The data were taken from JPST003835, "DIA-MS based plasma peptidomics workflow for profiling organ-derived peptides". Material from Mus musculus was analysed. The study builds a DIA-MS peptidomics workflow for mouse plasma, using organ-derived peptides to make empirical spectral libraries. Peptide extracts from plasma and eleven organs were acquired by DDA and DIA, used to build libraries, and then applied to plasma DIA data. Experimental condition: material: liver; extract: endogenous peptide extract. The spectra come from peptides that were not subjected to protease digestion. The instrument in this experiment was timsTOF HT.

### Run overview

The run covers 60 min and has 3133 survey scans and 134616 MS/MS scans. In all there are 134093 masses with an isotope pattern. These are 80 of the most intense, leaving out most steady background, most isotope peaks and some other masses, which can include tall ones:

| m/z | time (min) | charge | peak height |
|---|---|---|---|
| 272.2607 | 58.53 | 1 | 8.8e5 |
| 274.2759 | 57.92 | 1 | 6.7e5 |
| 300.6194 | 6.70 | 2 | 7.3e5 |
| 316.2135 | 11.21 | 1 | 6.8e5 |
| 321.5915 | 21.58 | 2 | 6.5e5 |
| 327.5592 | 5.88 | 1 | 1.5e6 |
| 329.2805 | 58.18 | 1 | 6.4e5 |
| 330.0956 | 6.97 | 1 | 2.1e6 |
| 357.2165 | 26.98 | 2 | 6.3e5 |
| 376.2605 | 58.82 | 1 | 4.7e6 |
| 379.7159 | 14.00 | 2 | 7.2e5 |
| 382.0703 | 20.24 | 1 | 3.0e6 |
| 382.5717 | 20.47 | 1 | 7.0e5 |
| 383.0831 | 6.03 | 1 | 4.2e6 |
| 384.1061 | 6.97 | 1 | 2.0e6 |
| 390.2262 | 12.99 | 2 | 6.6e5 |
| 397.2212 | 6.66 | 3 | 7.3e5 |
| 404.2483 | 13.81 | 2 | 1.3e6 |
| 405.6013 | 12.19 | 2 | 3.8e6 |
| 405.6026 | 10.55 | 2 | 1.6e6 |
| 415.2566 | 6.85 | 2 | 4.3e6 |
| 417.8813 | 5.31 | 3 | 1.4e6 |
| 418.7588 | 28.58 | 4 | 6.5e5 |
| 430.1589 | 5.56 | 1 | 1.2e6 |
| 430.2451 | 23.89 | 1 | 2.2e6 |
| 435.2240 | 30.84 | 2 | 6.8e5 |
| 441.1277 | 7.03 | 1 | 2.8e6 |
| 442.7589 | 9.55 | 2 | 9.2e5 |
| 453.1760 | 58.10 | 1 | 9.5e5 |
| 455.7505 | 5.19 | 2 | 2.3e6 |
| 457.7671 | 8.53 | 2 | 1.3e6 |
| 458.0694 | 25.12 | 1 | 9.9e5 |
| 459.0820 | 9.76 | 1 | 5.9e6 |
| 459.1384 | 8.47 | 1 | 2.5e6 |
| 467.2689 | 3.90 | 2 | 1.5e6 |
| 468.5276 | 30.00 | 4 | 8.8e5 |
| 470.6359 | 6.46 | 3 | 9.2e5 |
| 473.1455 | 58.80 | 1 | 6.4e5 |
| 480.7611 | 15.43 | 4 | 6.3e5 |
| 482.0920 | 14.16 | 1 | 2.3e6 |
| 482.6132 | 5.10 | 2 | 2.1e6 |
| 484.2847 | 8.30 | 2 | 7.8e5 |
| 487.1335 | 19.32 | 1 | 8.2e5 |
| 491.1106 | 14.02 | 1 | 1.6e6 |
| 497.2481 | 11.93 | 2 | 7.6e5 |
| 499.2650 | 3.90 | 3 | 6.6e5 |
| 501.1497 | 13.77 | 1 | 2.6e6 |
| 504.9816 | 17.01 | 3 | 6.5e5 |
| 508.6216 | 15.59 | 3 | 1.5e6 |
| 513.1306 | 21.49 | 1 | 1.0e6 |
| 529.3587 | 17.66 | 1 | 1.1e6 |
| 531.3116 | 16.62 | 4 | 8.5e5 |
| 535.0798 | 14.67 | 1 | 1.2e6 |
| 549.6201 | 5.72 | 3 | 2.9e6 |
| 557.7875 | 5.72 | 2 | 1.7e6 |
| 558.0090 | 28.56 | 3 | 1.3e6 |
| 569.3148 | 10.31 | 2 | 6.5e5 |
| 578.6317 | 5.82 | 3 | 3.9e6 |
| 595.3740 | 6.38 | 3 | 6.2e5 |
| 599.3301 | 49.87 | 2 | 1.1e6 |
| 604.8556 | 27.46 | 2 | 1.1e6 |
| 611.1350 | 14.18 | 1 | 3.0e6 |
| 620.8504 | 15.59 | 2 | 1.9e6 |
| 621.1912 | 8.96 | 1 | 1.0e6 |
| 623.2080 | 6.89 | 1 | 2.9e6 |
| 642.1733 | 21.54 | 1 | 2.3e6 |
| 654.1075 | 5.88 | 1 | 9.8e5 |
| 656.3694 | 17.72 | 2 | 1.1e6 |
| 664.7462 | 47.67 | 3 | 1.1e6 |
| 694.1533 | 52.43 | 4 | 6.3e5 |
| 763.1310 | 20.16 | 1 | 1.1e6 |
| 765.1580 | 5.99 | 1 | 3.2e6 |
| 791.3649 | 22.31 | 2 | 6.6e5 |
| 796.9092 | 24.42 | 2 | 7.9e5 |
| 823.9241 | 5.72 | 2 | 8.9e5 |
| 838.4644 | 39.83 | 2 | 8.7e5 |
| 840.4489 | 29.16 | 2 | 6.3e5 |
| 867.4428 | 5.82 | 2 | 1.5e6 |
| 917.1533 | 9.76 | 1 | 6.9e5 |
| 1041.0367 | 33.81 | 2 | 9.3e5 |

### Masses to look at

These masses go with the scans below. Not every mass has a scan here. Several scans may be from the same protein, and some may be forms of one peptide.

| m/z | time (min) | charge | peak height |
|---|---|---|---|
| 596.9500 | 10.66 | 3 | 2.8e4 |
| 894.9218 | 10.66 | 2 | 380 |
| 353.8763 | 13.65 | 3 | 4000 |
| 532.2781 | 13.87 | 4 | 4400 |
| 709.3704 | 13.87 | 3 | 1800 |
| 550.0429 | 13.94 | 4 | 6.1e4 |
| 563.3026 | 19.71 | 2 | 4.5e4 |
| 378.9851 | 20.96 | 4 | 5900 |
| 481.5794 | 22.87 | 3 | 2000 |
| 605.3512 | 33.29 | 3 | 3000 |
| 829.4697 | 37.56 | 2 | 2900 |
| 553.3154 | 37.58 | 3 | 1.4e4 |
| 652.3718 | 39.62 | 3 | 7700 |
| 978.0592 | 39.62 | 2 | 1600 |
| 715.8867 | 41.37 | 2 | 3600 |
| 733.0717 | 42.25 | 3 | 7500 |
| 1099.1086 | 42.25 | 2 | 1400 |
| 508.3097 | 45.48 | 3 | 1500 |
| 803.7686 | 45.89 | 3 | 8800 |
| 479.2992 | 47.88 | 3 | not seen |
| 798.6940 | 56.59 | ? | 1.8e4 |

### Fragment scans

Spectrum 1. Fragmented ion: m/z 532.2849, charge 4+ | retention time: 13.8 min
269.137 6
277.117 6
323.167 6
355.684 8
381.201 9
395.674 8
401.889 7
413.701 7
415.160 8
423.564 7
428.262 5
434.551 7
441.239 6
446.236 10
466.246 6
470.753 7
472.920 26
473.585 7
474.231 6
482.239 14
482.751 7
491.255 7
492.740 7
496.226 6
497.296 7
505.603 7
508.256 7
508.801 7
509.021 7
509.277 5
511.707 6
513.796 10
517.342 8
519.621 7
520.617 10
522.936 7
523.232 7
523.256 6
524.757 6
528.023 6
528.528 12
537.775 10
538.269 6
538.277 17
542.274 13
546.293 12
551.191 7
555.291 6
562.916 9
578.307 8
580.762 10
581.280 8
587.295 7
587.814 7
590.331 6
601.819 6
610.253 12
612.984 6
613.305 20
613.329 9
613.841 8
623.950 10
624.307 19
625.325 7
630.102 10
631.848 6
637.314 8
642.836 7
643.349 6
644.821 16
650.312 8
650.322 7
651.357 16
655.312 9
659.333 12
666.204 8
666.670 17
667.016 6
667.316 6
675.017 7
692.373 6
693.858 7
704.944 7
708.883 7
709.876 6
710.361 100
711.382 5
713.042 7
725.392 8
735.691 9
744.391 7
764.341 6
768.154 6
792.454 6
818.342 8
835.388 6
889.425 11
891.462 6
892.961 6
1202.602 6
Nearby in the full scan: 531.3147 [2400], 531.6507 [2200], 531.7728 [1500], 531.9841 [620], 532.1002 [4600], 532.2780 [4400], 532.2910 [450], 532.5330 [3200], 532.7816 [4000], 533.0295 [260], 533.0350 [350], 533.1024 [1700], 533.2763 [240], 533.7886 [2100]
Suggested sequence: KKNNRFNDGKVDPAGRYF (confidence 90%)
From: Regucalcin (Rgn, Q64374)
Peak annotations:
y6++	355.68
b12+++	472.92
precursor-NH3++++	528.02
b9++	537.78
y4	542.27
y10++	555.29
b10++	601.82
y5	613.31
b11++	651.36
y17+++	666.67
y6	710.36

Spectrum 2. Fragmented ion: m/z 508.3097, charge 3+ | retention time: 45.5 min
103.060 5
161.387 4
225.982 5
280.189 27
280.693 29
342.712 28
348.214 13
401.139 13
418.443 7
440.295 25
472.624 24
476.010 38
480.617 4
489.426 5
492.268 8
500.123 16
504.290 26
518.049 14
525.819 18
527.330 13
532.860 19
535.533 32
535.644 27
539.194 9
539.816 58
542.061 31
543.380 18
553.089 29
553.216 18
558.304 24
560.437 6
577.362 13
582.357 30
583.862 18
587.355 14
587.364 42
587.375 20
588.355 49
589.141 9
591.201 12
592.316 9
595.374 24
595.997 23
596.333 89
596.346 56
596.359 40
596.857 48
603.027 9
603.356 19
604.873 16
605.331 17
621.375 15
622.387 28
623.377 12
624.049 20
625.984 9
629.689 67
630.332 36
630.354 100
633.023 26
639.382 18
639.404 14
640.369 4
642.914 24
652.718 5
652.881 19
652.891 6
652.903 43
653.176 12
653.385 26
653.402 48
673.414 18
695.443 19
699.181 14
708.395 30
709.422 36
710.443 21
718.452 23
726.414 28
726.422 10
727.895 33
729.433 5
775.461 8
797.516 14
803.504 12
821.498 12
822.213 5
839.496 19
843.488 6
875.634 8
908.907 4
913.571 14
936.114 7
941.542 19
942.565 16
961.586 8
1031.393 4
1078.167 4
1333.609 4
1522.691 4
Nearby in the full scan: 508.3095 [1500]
Suggested sequence: AVRLFPLSGHLLLS (confidence 99%)
From: Pre-mRNA-processing factor 17 (Cdc40, Q9DC48)
Peak annotations:
b6++	342.71
b4	440.30
b10++	539.82
y5	582.36
b11-H2O++	587.36
b5	587.36
b11++	596.36
b11++ isotope	596.86
y6-H2O	621.38
y6	639.38
b12++	652.89
y7-H2O	708.40
y7	726.41
y8-H2O	821.50
y8	839.50
b9	941.54

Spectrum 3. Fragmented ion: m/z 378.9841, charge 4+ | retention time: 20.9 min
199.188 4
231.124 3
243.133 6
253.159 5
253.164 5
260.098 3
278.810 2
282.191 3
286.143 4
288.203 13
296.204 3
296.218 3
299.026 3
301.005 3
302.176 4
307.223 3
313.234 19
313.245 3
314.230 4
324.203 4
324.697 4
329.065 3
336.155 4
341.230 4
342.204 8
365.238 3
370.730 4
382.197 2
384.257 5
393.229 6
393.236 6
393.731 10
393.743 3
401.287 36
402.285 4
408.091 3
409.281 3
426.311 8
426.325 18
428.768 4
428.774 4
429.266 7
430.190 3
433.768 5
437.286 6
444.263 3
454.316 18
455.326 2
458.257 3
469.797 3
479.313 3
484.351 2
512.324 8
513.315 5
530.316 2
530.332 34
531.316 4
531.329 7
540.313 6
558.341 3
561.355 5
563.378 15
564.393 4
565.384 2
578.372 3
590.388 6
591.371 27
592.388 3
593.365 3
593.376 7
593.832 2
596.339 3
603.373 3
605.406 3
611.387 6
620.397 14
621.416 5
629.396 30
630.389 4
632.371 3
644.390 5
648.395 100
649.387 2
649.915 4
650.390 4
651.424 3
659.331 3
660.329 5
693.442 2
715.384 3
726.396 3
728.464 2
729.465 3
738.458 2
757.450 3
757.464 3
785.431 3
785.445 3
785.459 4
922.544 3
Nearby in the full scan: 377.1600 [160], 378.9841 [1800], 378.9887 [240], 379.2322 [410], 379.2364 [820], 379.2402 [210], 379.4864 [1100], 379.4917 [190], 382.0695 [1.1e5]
Suggested sequence: RALLHGHVVELLR (confidence 99%)
From: Glycerol-3-phosphate acyltransferase 1, mitochondrial (Gpam, Q61586)
Peak annotations:
int. EL	243.13
y2	288.20
a3	313.23
b3-NH3	324.20
b6++	324.70
b3	341.23
int. VEL	342.20
y3-NH3	384.26
b7++	393.23
y3	401.29
y11+++	429.27
b4-NH3	437.29
b4	454.32
y4-H2O	512.32
y9++	530.32
y4	530.33
a5	563.38
b5	591.37
y5-H2O	611.39
a6	620.40
y5	629.40
b6-H2O	630.39
b6	648.40
y6	728.46
a7	757.46
b7	785.46
y8	922.54

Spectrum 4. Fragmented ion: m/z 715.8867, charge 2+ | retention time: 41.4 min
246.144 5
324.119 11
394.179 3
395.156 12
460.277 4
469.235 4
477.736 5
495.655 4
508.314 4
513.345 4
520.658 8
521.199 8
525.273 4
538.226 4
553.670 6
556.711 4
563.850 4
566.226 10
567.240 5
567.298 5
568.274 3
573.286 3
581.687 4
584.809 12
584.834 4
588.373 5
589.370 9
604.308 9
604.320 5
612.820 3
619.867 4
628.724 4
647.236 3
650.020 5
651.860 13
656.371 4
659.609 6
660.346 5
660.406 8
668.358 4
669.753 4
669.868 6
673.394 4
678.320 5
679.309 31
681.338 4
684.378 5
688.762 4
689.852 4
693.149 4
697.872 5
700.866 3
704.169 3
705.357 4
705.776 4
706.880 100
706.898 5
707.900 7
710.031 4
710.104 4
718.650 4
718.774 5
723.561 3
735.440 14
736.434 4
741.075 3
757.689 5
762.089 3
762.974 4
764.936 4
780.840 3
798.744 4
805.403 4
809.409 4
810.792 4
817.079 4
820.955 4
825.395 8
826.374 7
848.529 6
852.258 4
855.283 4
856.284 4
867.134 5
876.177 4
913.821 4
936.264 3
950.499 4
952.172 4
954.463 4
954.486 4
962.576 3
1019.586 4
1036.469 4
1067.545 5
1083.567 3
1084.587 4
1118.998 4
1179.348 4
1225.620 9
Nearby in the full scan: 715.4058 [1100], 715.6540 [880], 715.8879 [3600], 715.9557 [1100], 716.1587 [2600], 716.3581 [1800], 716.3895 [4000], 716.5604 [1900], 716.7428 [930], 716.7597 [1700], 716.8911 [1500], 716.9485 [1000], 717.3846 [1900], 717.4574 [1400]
Suggested sequence: QPDAGNIFKITGLG (confidence 99%)
From: Regucalcin (Rgn, Q64374)
Peak annotations:
y3	246.14
b3-NH3	324.12
b4-H2O	394.18
b4-NH3	395.16
y5	460.28
b9-NH3++	477.74
b6-NH3	566.23
int. PDAGNI	568.27
b11-NH3++	584.81
y6	588.37
b12-H2O++	612.82
y13++	651.86
b13-NH3++	669.87
b7-H2O	678.32
b7-NH3	679.31
precursor-H2O++	706.88
y7	735.44
b8-H2O	825.40
b8-NH3	826.37
y8	848.53
b9-NH3	954.46
y9	962.58
y10	1019.59
b10-NH3	1067.55
b10	1084.59
b12-NH3	1225.62

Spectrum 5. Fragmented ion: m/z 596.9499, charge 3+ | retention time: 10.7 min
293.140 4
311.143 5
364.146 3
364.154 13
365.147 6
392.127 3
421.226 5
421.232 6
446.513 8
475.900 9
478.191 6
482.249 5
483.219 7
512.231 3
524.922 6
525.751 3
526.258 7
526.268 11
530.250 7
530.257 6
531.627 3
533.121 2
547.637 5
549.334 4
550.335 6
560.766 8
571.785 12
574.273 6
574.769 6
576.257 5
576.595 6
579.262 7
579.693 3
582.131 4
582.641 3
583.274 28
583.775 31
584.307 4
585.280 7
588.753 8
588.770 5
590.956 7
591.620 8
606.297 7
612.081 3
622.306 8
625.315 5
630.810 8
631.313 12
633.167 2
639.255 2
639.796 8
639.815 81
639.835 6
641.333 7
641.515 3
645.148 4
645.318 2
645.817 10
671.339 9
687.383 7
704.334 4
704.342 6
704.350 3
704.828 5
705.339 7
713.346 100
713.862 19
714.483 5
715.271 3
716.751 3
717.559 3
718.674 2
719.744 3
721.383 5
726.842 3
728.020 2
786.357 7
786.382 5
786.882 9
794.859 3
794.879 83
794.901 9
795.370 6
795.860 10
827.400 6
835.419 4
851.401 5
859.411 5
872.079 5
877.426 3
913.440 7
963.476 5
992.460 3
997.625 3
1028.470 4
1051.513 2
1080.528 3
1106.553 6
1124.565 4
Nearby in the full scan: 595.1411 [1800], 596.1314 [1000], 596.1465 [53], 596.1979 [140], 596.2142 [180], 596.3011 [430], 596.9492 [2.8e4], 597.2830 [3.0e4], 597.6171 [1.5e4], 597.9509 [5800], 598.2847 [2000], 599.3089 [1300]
Suggested sequence: AEYFLDSQNGDKKHH (confidence 99%)
From: NADH dehydrogenase [ubiquinone] 1 beta subcomplex subunit 3 (Ndufb3, Q9CQZ6)
Peak annotations:
y2	293.14
int. YF	311.14
b3	364.15
y3	421.23
y12+++	475.90
y8++	482.25
y9++	525.75
y13+++	530.26
y4	549.33
y10-H2O++	574.27
y10-H2O++ isotope	574.77
y10++	583.27
y10++ isotope	583.78
precursor-H2O+++	590.96
b5-H2O	606.30
y11-H2O++	630.81
y11-H2O++ isotope	631.31
y11++	639.82
y12-H2O++	704.34
y6-NH3	704.35
y12-NH3++	704.83
y12++	713.35
y6	721.38
y13-NH3++	786.36
y13++	794.88
y7	835.42
y14++	859.41
y8	963.48

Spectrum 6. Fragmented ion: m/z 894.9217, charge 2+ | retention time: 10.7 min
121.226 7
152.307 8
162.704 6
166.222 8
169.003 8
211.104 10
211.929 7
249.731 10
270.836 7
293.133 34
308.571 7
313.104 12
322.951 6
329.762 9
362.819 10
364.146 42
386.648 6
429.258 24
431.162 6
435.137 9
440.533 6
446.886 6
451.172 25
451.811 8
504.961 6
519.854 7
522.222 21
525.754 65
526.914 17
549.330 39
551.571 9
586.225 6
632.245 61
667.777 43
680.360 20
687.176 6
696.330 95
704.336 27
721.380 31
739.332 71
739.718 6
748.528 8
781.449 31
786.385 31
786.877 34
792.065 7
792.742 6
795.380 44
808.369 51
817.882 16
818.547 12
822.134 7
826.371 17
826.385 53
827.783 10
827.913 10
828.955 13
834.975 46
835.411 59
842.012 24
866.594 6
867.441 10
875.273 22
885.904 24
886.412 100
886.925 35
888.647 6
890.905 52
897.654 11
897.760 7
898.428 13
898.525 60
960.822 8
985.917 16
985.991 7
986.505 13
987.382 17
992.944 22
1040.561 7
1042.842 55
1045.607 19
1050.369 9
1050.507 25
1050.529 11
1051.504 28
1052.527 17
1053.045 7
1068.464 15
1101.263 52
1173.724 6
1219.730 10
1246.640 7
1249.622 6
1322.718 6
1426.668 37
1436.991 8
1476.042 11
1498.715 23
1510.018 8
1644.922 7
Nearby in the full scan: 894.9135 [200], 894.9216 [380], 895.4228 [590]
Same neutral mass as scan 5, in a different charge state and at about the same time. The peaks in common include that scan's b3, y2, y4, y6, y7 and y9++.
Suggested sequence: AEYFLDSQNGDKKHH (confidence 99%)
From: NADH dehydrogenase [ubiquinone] 1 beta subcomplex subunit 3 (Ndufb3, Q9CQZ6)
Peak annotations:
y2	293.13
b3	364.15
y9++	525.75
y4	549.33
y6-NH3	704.34
y6	721.38
b6	739.33
b14-H2O++	808.37
b7	826.37
y7	835.41
precursor-H2O++	885.90
precursor-NH3++	886.41
y9	1050.51
y9 isotope	1051.50
b9	1068.46

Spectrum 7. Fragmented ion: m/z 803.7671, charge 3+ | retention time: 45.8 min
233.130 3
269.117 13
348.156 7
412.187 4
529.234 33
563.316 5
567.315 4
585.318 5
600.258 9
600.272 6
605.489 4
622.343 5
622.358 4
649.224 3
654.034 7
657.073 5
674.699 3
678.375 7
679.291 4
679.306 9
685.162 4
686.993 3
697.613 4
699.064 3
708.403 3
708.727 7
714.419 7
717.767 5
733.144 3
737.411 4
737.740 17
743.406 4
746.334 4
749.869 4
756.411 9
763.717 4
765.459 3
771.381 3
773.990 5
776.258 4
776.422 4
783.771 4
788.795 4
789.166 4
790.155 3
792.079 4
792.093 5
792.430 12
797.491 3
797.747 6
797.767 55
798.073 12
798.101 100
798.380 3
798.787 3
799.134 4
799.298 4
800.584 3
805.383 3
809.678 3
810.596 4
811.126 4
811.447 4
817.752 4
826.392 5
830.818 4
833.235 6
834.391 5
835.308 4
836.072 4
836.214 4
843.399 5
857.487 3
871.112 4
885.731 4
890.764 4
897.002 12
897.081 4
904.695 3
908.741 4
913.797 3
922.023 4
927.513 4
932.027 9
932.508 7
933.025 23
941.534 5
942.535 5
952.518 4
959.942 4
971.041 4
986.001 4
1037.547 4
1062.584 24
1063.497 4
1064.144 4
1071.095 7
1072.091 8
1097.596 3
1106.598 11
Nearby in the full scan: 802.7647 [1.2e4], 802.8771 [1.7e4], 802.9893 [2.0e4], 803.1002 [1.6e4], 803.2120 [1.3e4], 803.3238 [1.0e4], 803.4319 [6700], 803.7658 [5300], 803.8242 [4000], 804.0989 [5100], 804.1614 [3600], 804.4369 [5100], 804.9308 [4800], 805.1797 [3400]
Suggested sequence: QPDAGNIFKITGLGVKGIAPYSY (confidence 90%)
From: Regucalcin (Rgn, Q64374)
Peak annotations:
y2	269.12
int. PYS	348.16
b4	412.19
y4	529.23
y5	600.27
b13++	678.38
b7-NH3	679.31
b15++	756.41
precursor-H2O+++	797.77
precursor-NH3+++	798.10
b16-H2O++	811.45
b8-NH3	826.39
b8	843.40
y16++	857.49
b18-NH3++	897.00
b19-H2O++	932.03
b19-NH3++	932.51
y18++	971.04
y10-NH3	1037.55
b21-NH3++	1062.58
b21++	1071.10

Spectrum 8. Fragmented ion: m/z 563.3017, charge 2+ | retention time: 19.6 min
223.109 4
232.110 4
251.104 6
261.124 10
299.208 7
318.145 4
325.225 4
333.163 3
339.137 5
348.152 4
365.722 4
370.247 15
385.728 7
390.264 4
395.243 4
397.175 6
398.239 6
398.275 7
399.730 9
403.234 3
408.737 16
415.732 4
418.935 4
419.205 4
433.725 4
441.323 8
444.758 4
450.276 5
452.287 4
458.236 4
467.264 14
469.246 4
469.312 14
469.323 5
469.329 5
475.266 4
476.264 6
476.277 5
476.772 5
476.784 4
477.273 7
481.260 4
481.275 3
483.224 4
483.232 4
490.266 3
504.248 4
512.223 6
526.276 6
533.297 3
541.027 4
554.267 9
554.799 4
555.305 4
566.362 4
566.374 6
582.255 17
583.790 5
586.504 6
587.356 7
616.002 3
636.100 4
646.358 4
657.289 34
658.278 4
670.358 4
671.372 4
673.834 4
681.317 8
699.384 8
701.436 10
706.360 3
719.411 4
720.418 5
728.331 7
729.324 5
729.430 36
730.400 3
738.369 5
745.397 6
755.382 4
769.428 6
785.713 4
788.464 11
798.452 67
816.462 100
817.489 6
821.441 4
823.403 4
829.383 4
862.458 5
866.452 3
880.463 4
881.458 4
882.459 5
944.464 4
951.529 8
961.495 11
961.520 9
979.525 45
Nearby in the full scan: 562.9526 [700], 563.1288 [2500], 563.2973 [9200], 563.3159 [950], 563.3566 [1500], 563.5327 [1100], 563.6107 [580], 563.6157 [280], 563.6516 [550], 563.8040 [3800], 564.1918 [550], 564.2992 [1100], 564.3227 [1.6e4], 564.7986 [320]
Suggested sequence: VKGIAPYSYAG (confidence 99%)
From: Regucalcin (Rgn, Q64374)
Peak annotations:
int. YS-CO	223.11
int. YS	251.10
int. PY	261.12
int. KGI	299.21
int. KGIA	370.25
y4	397.18
b4	398.28
b8-H2O++	399.73
b8++	408.74
b5-NH3	452.29
b5	469.31
b9-H2O++	481.26
b9++	490.27
b6	566.36
int. PYSYA	582.26
y6	657.29
a7	701.44
y7	728.33
b7	729.43
a8	788.46
b8-H2O	798.45
b8	816.46
y8-H2O	823.40
a9	951.53
b9-H2O	961.52
b9	979.53

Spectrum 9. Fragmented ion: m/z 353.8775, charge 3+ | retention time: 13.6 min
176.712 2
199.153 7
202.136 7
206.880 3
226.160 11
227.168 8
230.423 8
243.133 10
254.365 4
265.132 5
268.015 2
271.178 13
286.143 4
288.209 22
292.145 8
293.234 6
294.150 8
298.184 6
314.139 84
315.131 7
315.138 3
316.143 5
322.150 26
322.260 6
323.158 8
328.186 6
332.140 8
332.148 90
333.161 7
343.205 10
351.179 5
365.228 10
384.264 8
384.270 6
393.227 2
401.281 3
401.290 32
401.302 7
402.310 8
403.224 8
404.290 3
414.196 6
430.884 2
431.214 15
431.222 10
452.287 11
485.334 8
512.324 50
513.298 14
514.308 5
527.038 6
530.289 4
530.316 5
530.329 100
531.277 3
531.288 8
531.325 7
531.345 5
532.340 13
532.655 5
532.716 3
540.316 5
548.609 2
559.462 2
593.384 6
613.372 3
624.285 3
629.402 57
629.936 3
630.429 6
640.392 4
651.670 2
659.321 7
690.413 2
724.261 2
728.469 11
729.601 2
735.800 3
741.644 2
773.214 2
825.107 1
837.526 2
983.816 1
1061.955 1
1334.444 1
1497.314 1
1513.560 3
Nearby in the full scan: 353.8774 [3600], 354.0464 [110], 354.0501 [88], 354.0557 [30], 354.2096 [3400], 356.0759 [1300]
Relative to scan 3, the neutral mass is about 453.30 Da lighter. Recurring here: that scan's y3, y4, y5 and y6.
Suggested sequence: HGHVVELLR (confidence 90%)
From: Glycerol-3-phosphate acyltransferase 1, mitochondrial (Gpam, Q61586)
Peak annotations:
int. EL	243.13
y2-NH3	271.18
b3-H2O	314.14
int. VVE	328.19
b3	332.15
y3-NH3	384.26
int. GHVV	393.23
y3	401.29
a4	403.22
b4	431.21
y4-H2O	512.32
y4-NH3	513.30
b5	530.29
y4	530.33
y5	629.40
b6	659.32
y6	728.47

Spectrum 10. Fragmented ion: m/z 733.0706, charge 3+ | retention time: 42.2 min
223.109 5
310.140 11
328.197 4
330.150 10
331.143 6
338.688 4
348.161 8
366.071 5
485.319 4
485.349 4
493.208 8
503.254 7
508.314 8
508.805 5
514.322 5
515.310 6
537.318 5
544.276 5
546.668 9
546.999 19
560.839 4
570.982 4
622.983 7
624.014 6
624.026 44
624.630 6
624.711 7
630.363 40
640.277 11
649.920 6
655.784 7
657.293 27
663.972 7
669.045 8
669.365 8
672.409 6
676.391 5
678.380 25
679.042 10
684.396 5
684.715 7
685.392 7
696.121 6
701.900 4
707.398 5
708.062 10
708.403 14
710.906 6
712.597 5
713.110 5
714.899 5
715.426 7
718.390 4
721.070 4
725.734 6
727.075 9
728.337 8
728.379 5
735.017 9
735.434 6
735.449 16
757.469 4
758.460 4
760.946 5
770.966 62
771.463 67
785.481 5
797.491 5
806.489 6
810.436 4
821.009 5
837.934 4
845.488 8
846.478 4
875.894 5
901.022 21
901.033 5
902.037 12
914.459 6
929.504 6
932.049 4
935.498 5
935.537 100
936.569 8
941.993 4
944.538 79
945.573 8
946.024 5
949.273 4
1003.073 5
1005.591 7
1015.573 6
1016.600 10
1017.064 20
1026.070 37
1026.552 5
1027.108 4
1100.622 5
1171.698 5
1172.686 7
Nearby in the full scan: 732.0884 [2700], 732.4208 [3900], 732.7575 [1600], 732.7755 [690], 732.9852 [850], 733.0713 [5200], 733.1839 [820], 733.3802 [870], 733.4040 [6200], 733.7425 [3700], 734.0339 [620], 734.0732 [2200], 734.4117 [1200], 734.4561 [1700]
Compared with scan 8, the neutral mass is about 1071.60 Da heavier. The peaks in common include scan 8's y6 and y7. Moved by the same mass, divided by the ion's charge: scan 8's b8++ to 944.54 (b19++ here), b9++ to 1026.07 (b20++ here).
Suggested sequence: AGNIFKITGLGVKGIAPYSYAG (confidence 90%)
From: Regucalcin (Rgn, Q64374)
Peak annotations:
y3	310.14
b5	503.25
y6	657.29
y15-H2O++	718.39
precursor-H2O+++	727.08
y7	728.34
b15++	735.45
b16++	770.97
b16++ isotope	771.46
b8	845.49
b18++	901.02
b19-H2O++	935.54
b19++	944.54
b20-H2O++	1017.06
b20++	1026.07
y20-NH3++	1026.55
b12	1171.70

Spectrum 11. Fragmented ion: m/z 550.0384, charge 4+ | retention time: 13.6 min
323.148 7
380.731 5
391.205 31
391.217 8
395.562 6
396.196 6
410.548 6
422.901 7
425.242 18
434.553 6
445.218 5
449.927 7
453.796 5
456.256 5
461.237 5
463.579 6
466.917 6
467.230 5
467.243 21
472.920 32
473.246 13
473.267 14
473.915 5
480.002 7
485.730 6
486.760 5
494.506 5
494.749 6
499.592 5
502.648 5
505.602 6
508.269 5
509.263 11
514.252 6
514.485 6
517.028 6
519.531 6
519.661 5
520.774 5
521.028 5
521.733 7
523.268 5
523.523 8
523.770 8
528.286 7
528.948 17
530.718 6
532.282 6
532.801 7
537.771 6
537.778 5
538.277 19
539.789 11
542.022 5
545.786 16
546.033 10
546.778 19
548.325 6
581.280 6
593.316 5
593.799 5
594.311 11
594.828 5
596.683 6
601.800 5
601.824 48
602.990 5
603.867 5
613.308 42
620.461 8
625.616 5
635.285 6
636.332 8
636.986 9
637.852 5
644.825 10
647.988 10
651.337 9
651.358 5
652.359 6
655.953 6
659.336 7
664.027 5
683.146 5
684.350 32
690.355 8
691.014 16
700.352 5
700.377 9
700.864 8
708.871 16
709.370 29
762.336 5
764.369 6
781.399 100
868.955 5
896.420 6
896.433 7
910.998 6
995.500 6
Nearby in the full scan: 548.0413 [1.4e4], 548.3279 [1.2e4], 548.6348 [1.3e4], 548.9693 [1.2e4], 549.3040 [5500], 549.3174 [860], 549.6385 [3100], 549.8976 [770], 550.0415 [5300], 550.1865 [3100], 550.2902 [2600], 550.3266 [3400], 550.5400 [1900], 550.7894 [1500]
Relative to scan 1, the neutral mass is about 71.01 Da heavier. Shared peaks include scan 1's b9++, b10++, b11++ and b12+++. Moved by the same mass, divided by the ion's charge: scan 1's y17+++ to 690.36 (y18+++ here).
Suggested sequence: KKNNRFNDGKVDPAGRYFA (confidence 90%)
From: Regucalcin (Rgn, Q64374)
Peak annotations:
y7++	391.21
int. RYF	467.24
b12+++	472.92
b8++	509.26
b14+++	528.95
b9++	537.78
y4-H2O	538.28
precursor-NH3++++	545.79
precursor-NH3++++ isotope	546.03
b10-NH3++	593.32
b10++	601.82
y5	613.31
b11++	651.36
y6	684.35
y18+++	690.36
b12-NH3++	700.35
b12++	708.87
y7-NH3	764.37
y7	781.40
y8	896.42
y9	995.50

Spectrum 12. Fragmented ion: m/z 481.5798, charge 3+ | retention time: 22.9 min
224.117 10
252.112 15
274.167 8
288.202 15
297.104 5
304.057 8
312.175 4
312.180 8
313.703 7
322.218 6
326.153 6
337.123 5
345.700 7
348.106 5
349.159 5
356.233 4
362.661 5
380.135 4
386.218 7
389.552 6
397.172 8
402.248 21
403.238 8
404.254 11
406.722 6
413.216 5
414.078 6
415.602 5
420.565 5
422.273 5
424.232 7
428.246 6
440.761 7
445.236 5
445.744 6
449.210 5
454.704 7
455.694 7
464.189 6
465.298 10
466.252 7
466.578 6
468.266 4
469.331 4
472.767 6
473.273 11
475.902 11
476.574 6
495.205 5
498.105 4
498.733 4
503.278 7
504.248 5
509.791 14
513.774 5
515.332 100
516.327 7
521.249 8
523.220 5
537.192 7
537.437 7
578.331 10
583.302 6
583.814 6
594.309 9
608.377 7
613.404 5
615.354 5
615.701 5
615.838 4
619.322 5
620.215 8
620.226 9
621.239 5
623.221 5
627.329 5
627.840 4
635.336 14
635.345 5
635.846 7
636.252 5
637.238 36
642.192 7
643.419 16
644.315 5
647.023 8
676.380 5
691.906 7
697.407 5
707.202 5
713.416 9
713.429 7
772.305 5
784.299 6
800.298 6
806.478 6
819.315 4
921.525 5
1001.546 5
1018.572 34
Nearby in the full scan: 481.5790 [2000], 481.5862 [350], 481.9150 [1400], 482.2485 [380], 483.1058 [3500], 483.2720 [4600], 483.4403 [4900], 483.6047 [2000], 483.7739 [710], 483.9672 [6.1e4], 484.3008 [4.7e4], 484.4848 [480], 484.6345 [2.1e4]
Suggested sequence: (+42.01)-MNHPDYKLNLR (confidence 99%)
From: DIS3-like exonuclease 2 (Dis3l2, Q8CI75)
Peak annotations:
y2	288.20
y5-NH3++	313.70
y5++	322.22
int. KLN	356.23
a3	397.17
y3	402.25
b7-H2O++	455.69
int. NHPD	464.19
precursor-NH3+++	475.90
int. PDYK	504.25
y8++	509.79
y4	515.33
b8++	521.25
b5-NH3	620.22
y10++	635.34
b5	637.24
y5	643.42
b6	800.30
y6	806.48
y7	921.53
y8-NH3	1001.55
y8	1018.57

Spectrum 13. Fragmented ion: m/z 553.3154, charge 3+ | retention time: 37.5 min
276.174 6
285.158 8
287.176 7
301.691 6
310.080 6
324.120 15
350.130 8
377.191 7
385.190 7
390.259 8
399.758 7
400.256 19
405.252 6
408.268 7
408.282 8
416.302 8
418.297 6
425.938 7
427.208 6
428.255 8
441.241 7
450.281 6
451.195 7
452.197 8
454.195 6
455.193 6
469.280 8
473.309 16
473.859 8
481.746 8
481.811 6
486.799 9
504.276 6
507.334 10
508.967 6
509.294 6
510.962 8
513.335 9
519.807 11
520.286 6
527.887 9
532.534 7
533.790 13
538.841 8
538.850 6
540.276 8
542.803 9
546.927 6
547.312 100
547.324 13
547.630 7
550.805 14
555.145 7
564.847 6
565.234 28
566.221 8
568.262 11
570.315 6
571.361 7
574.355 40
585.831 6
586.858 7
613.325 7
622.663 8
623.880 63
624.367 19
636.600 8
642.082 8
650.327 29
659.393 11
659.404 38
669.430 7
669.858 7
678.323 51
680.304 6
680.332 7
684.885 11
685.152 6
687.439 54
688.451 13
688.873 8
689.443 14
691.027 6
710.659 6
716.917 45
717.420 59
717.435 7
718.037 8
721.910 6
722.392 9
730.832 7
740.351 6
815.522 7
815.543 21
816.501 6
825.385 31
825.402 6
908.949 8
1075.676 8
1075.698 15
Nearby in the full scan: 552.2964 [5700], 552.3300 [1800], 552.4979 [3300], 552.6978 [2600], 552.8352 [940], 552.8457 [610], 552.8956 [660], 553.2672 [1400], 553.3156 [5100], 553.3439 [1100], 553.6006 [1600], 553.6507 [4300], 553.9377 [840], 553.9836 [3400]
Relative to scan 4, this peptide measures about 227.17 Da heavier. Moved by the same mass: that scan's y3 to 473.31 (y5 here), y5 to 687.44 (y7 here), y6 to 815.54 (y8 here), y8 to 1075.70 (y10 here).
Suggested sequence: QPDAGNIFKITGLGVK (confidence 99%)
From: Regucalcin (Rgn, Q64374)
Peak annotations:
int. FK	276.17
int. GNI	285.16
b3-NH3	324.12
y8-NH3++	399.76
int. KITG	400.26
y8++	408.27
b5-H2O	451.20
y5	473.31
y9++	481.81
b10-H2O++	533.79
b10++	542.80
precursor-H2O+++	547.31
precursor-NH3+++	547.63
b6-H2O	565.23
b6-NH3	566.22
y6	574.36
y11-NH3++	586.86
b12-NH3++	613.33
y12++	623.88
y13++	659.39
y7-H2O	669.43
b13-NH3++	669.86
b7-H2O	678.32
y7	687.44
y14++	716.92
y14++ isotope	717.42
y8	815.54
b8-H2O	825.39
y10	1075.70

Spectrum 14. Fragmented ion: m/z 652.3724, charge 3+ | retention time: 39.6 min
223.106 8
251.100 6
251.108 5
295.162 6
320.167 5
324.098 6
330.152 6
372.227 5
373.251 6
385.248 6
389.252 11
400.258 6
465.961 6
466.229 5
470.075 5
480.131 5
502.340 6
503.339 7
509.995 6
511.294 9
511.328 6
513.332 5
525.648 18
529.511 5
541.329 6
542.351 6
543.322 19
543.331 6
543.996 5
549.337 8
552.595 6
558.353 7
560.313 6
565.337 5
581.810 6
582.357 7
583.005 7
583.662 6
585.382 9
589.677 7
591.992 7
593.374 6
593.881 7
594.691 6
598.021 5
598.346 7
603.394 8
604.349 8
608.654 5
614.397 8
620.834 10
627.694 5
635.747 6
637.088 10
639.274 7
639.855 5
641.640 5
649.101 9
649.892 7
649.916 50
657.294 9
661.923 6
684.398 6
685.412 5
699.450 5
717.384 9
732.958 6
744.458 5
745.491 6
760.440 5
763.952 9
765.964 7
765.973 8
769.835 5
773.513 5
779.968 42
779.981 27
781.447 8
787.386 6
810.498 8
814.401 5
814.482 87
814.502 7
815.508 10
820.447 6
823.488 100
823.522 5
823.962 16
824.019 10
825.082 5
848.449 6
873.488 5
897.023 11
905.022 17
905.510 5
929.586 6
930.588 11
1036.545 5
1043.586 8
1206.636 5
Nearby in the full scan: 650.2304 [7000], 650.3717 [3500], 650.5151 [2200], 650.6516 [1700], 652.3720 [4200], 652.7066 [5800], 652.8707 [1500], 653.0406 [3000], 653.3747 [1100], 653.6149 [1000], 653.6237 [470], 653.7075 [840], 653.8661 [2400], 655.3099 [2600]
Against scan 10, this peptide measures about 242.09 Da lighter. Shared peaks include that scan's y6. Moved by the same mass, divided by the ion's charge: that scan's b8 to 603.39 (b5 here), b12 to 929.59 (b9 here), b15++ to 614.40 (b12++ here), b16++ to 649.92 (b13++ here), b18++ to 779.97 (b15++ here).
Suggested sequence: IFKITGLGVKGIAPYSYAG (confidence 99%)
From: Regucalcin (Rgn, Q64374)
Peak annotations:
b3-NH3	372.23
int. ITGL	385.25
b3	389.25
int. KITG	400.26
b4	502.34
b11-NH3++	549.34
b5-H2O	585.38
b5	603.39
b12++	614.40
y6-H2O	639.27
b13++	649.92
y6	657.29
b15++	779.97
b16-H2O++	814.48
b16++	823.49
b17++	905.02
b9	929.59

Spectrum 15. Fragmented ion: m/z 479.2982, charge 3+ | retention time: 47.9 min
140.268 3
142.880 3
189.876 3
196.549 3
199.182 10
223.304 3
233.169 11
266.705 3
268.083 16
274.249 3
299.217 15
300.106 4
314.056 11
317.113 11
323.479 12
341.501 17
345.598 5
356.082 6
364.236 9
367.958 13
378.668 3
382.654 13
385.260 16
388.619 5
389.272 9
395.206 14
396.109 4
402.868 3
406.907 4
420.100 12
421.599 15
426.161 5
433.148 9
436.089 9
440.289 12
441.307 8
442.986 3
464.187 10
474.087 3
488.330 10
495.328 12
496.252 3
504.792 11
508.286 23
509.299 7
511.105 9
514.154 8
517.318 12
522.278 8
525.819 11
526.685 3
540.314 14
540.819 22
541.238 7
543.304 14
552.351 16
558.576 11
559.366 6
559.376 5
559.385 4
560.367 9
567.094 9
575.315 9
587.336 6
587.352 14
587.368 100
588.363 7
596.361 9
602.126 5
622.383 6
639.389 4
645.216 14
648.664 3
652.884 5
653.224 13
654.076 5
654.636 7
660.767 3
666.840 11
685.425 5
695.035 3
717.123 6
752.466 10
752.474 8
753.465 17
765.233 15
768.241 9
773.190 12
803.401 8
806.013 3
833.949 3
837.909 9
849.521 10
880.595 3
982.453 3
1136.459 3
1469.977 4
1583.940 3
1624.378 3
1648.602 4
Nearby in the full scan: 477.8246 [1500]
Relative to scan 2, this peptide measures about 87.03 Da lighter. Recurring here: scan 2's b5, b11++ and b12++. Shifted by that mass: that scan's y5 to 495.33 (y4 here), y6 to 552.35 (y5 here), y7 to 639.39 (y6 here), y8 to 752.47 (y7 here).
Suggested sequence: AVRLFPLSGHLLL (confidence 99%)
From: Pre-mRNA-processing factor 17 (Cdc40, Q9DC48)
Peak annotations:
a3	299.22
int. HLL	364.24
int. LSGH	395.21
y4	495.33
y5	552.35
a5	559.38
b11-H2O++	587.35
b5	587.37
b11++	596.36
y6	639.39
b12++	652.88
y7	752.47
y8	849.52

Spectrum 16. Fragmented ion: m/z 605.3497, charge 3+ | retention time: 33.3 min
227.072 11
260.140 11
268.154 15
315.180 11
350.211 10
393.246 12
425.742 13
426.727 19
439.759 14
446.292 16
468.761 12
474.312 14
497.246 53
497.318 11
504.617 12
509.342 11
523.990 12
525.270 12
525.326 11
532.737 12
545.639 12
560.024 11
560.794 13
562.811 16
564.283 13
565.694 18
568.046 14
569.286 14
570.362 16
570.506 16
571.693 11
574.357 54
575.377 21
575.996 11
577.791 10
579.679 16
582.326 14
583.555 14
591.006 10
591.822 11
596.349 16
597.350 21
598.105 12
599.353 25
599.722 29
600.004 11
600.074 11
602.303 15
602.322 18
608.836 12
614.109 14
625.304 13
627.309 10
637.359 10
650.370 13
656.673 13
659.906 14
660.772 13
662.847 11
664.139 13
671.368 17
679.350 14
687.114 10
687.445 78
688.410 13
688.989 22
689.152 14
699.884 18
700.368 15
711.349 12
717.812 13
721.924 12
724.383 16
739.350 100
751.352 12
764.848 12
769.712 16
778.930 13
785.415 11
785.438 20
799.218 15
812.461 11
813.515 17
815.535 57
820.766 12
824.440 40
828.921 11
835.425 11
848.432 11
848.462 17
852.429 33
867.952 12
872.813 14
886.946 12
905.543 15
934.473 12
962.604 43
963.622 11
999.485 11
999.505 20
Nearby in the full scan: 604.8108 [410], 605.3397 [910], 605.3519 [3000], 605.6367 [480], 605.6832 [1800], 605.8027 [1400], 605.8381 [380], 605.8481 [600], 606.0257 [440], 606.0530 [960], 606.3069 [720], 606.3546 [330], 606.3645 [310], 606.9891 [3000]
Against scan 13, the neutral mass is about 156.10 Da heavier. Recurring here: that scan's y6, y7 and y8.
Suggested sequence: RQPDAGNIFKITGLGVK (confidence 99%)
From: Regucalcin (Rgn, Q64374)
Peak annotations:
b8++	426.73
b4	497.25
y6	574.36
precursor-H2O+++	599.35
b6	625.30
b12-NH3++	662.85
b12++	671.37
y7	687.45
b13++	699.88
b7	739.35
y8	815.54
a8	824.44
b8	852.43
y9	962.60
b9	999.51

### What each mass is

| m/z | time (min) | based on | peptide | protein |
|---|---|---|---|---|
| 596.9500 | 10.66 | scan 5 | AEYFLDSQNGDKKHH | Ndufb3 |
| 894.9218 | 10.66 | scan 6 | AEYFLDSQNGDKKHH | Ndufb3 |
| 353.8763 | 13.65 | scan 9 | HGHVVELLR | Gpam |
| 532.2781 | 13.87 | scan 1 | KKNNRFNDGKVDPAGRYF | Rgn |
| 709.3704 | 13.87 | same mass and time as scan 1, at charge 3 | KKNNRFNDGKVDPAGRYF | Rgn |
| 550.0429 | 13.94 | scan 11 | KKNNRFNDGKVDPAGRYFA | Rgn |
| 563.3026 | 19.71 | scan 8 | VKGIAPYSYAG | Rgn |
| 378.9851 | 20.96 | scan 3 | RALLHGHVVELLR | Gpam |
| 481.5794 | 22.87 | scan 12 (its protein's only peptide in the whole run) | (+42.01)-MNHPDYKLNLR | Dis3l2 (rests on one peptide) |
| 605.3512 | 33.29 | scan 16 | RQPDAGNIFKITGLGVK | Rgn |
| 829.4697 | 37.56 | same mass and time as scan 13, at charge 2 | QPDAGNIFKITGLGVK | Rgn |
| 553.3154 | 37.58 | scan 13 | QPDAGNIFKITGLGVK | Rgn |
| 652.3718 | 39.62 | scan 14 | IFKITGLGVKGIAPYSYAG | Rgn |
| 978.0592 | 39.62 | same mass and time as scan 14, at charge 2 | IFKITGLGVKGIAPYSYAG | Rgn |
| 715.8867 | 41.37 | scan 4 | QPDAGNIFKITGLG | Rgn |
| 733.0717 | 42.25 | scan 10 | AGNIFKITGLGVKGIAPYSYAG | Rgn |
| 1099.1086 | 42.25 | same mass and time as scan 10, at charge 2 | AGNIFKITGLGVKGIAPYSYAG | Rgn |
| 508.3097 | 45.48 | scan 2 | AVRLFPLSGHLLLS | Cdc40 |
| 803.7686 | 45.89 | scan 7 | QPDAGNIFKITGLGVKGIAPYSY | Rgn |
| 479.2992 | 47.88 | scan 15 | AVRLFPLSGHLLL | Cdc40 |
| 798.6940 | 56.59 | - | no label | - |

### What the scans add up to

- Scans 1, 4, 7, 8, 10, 11, 13, 14 and 16: 9 peptides of Regucalcin (Rgn, Q64374). These scans cover residues 97-115 and 274-299 of its 299 residues.
- Scans 2 and 15: 2 peptides of Pre-mRNA-processing factor 17 (Cdc40, Q9DC48). These scans cover residues 293-306 of its 579 residues.
- Scans 3 and 9: 2 peptides of Glycerol-3-phosphate acyltransferase 1, mitochondrial (Gpam, Q61586). These scans cover residues 293-305 of its 827 residues.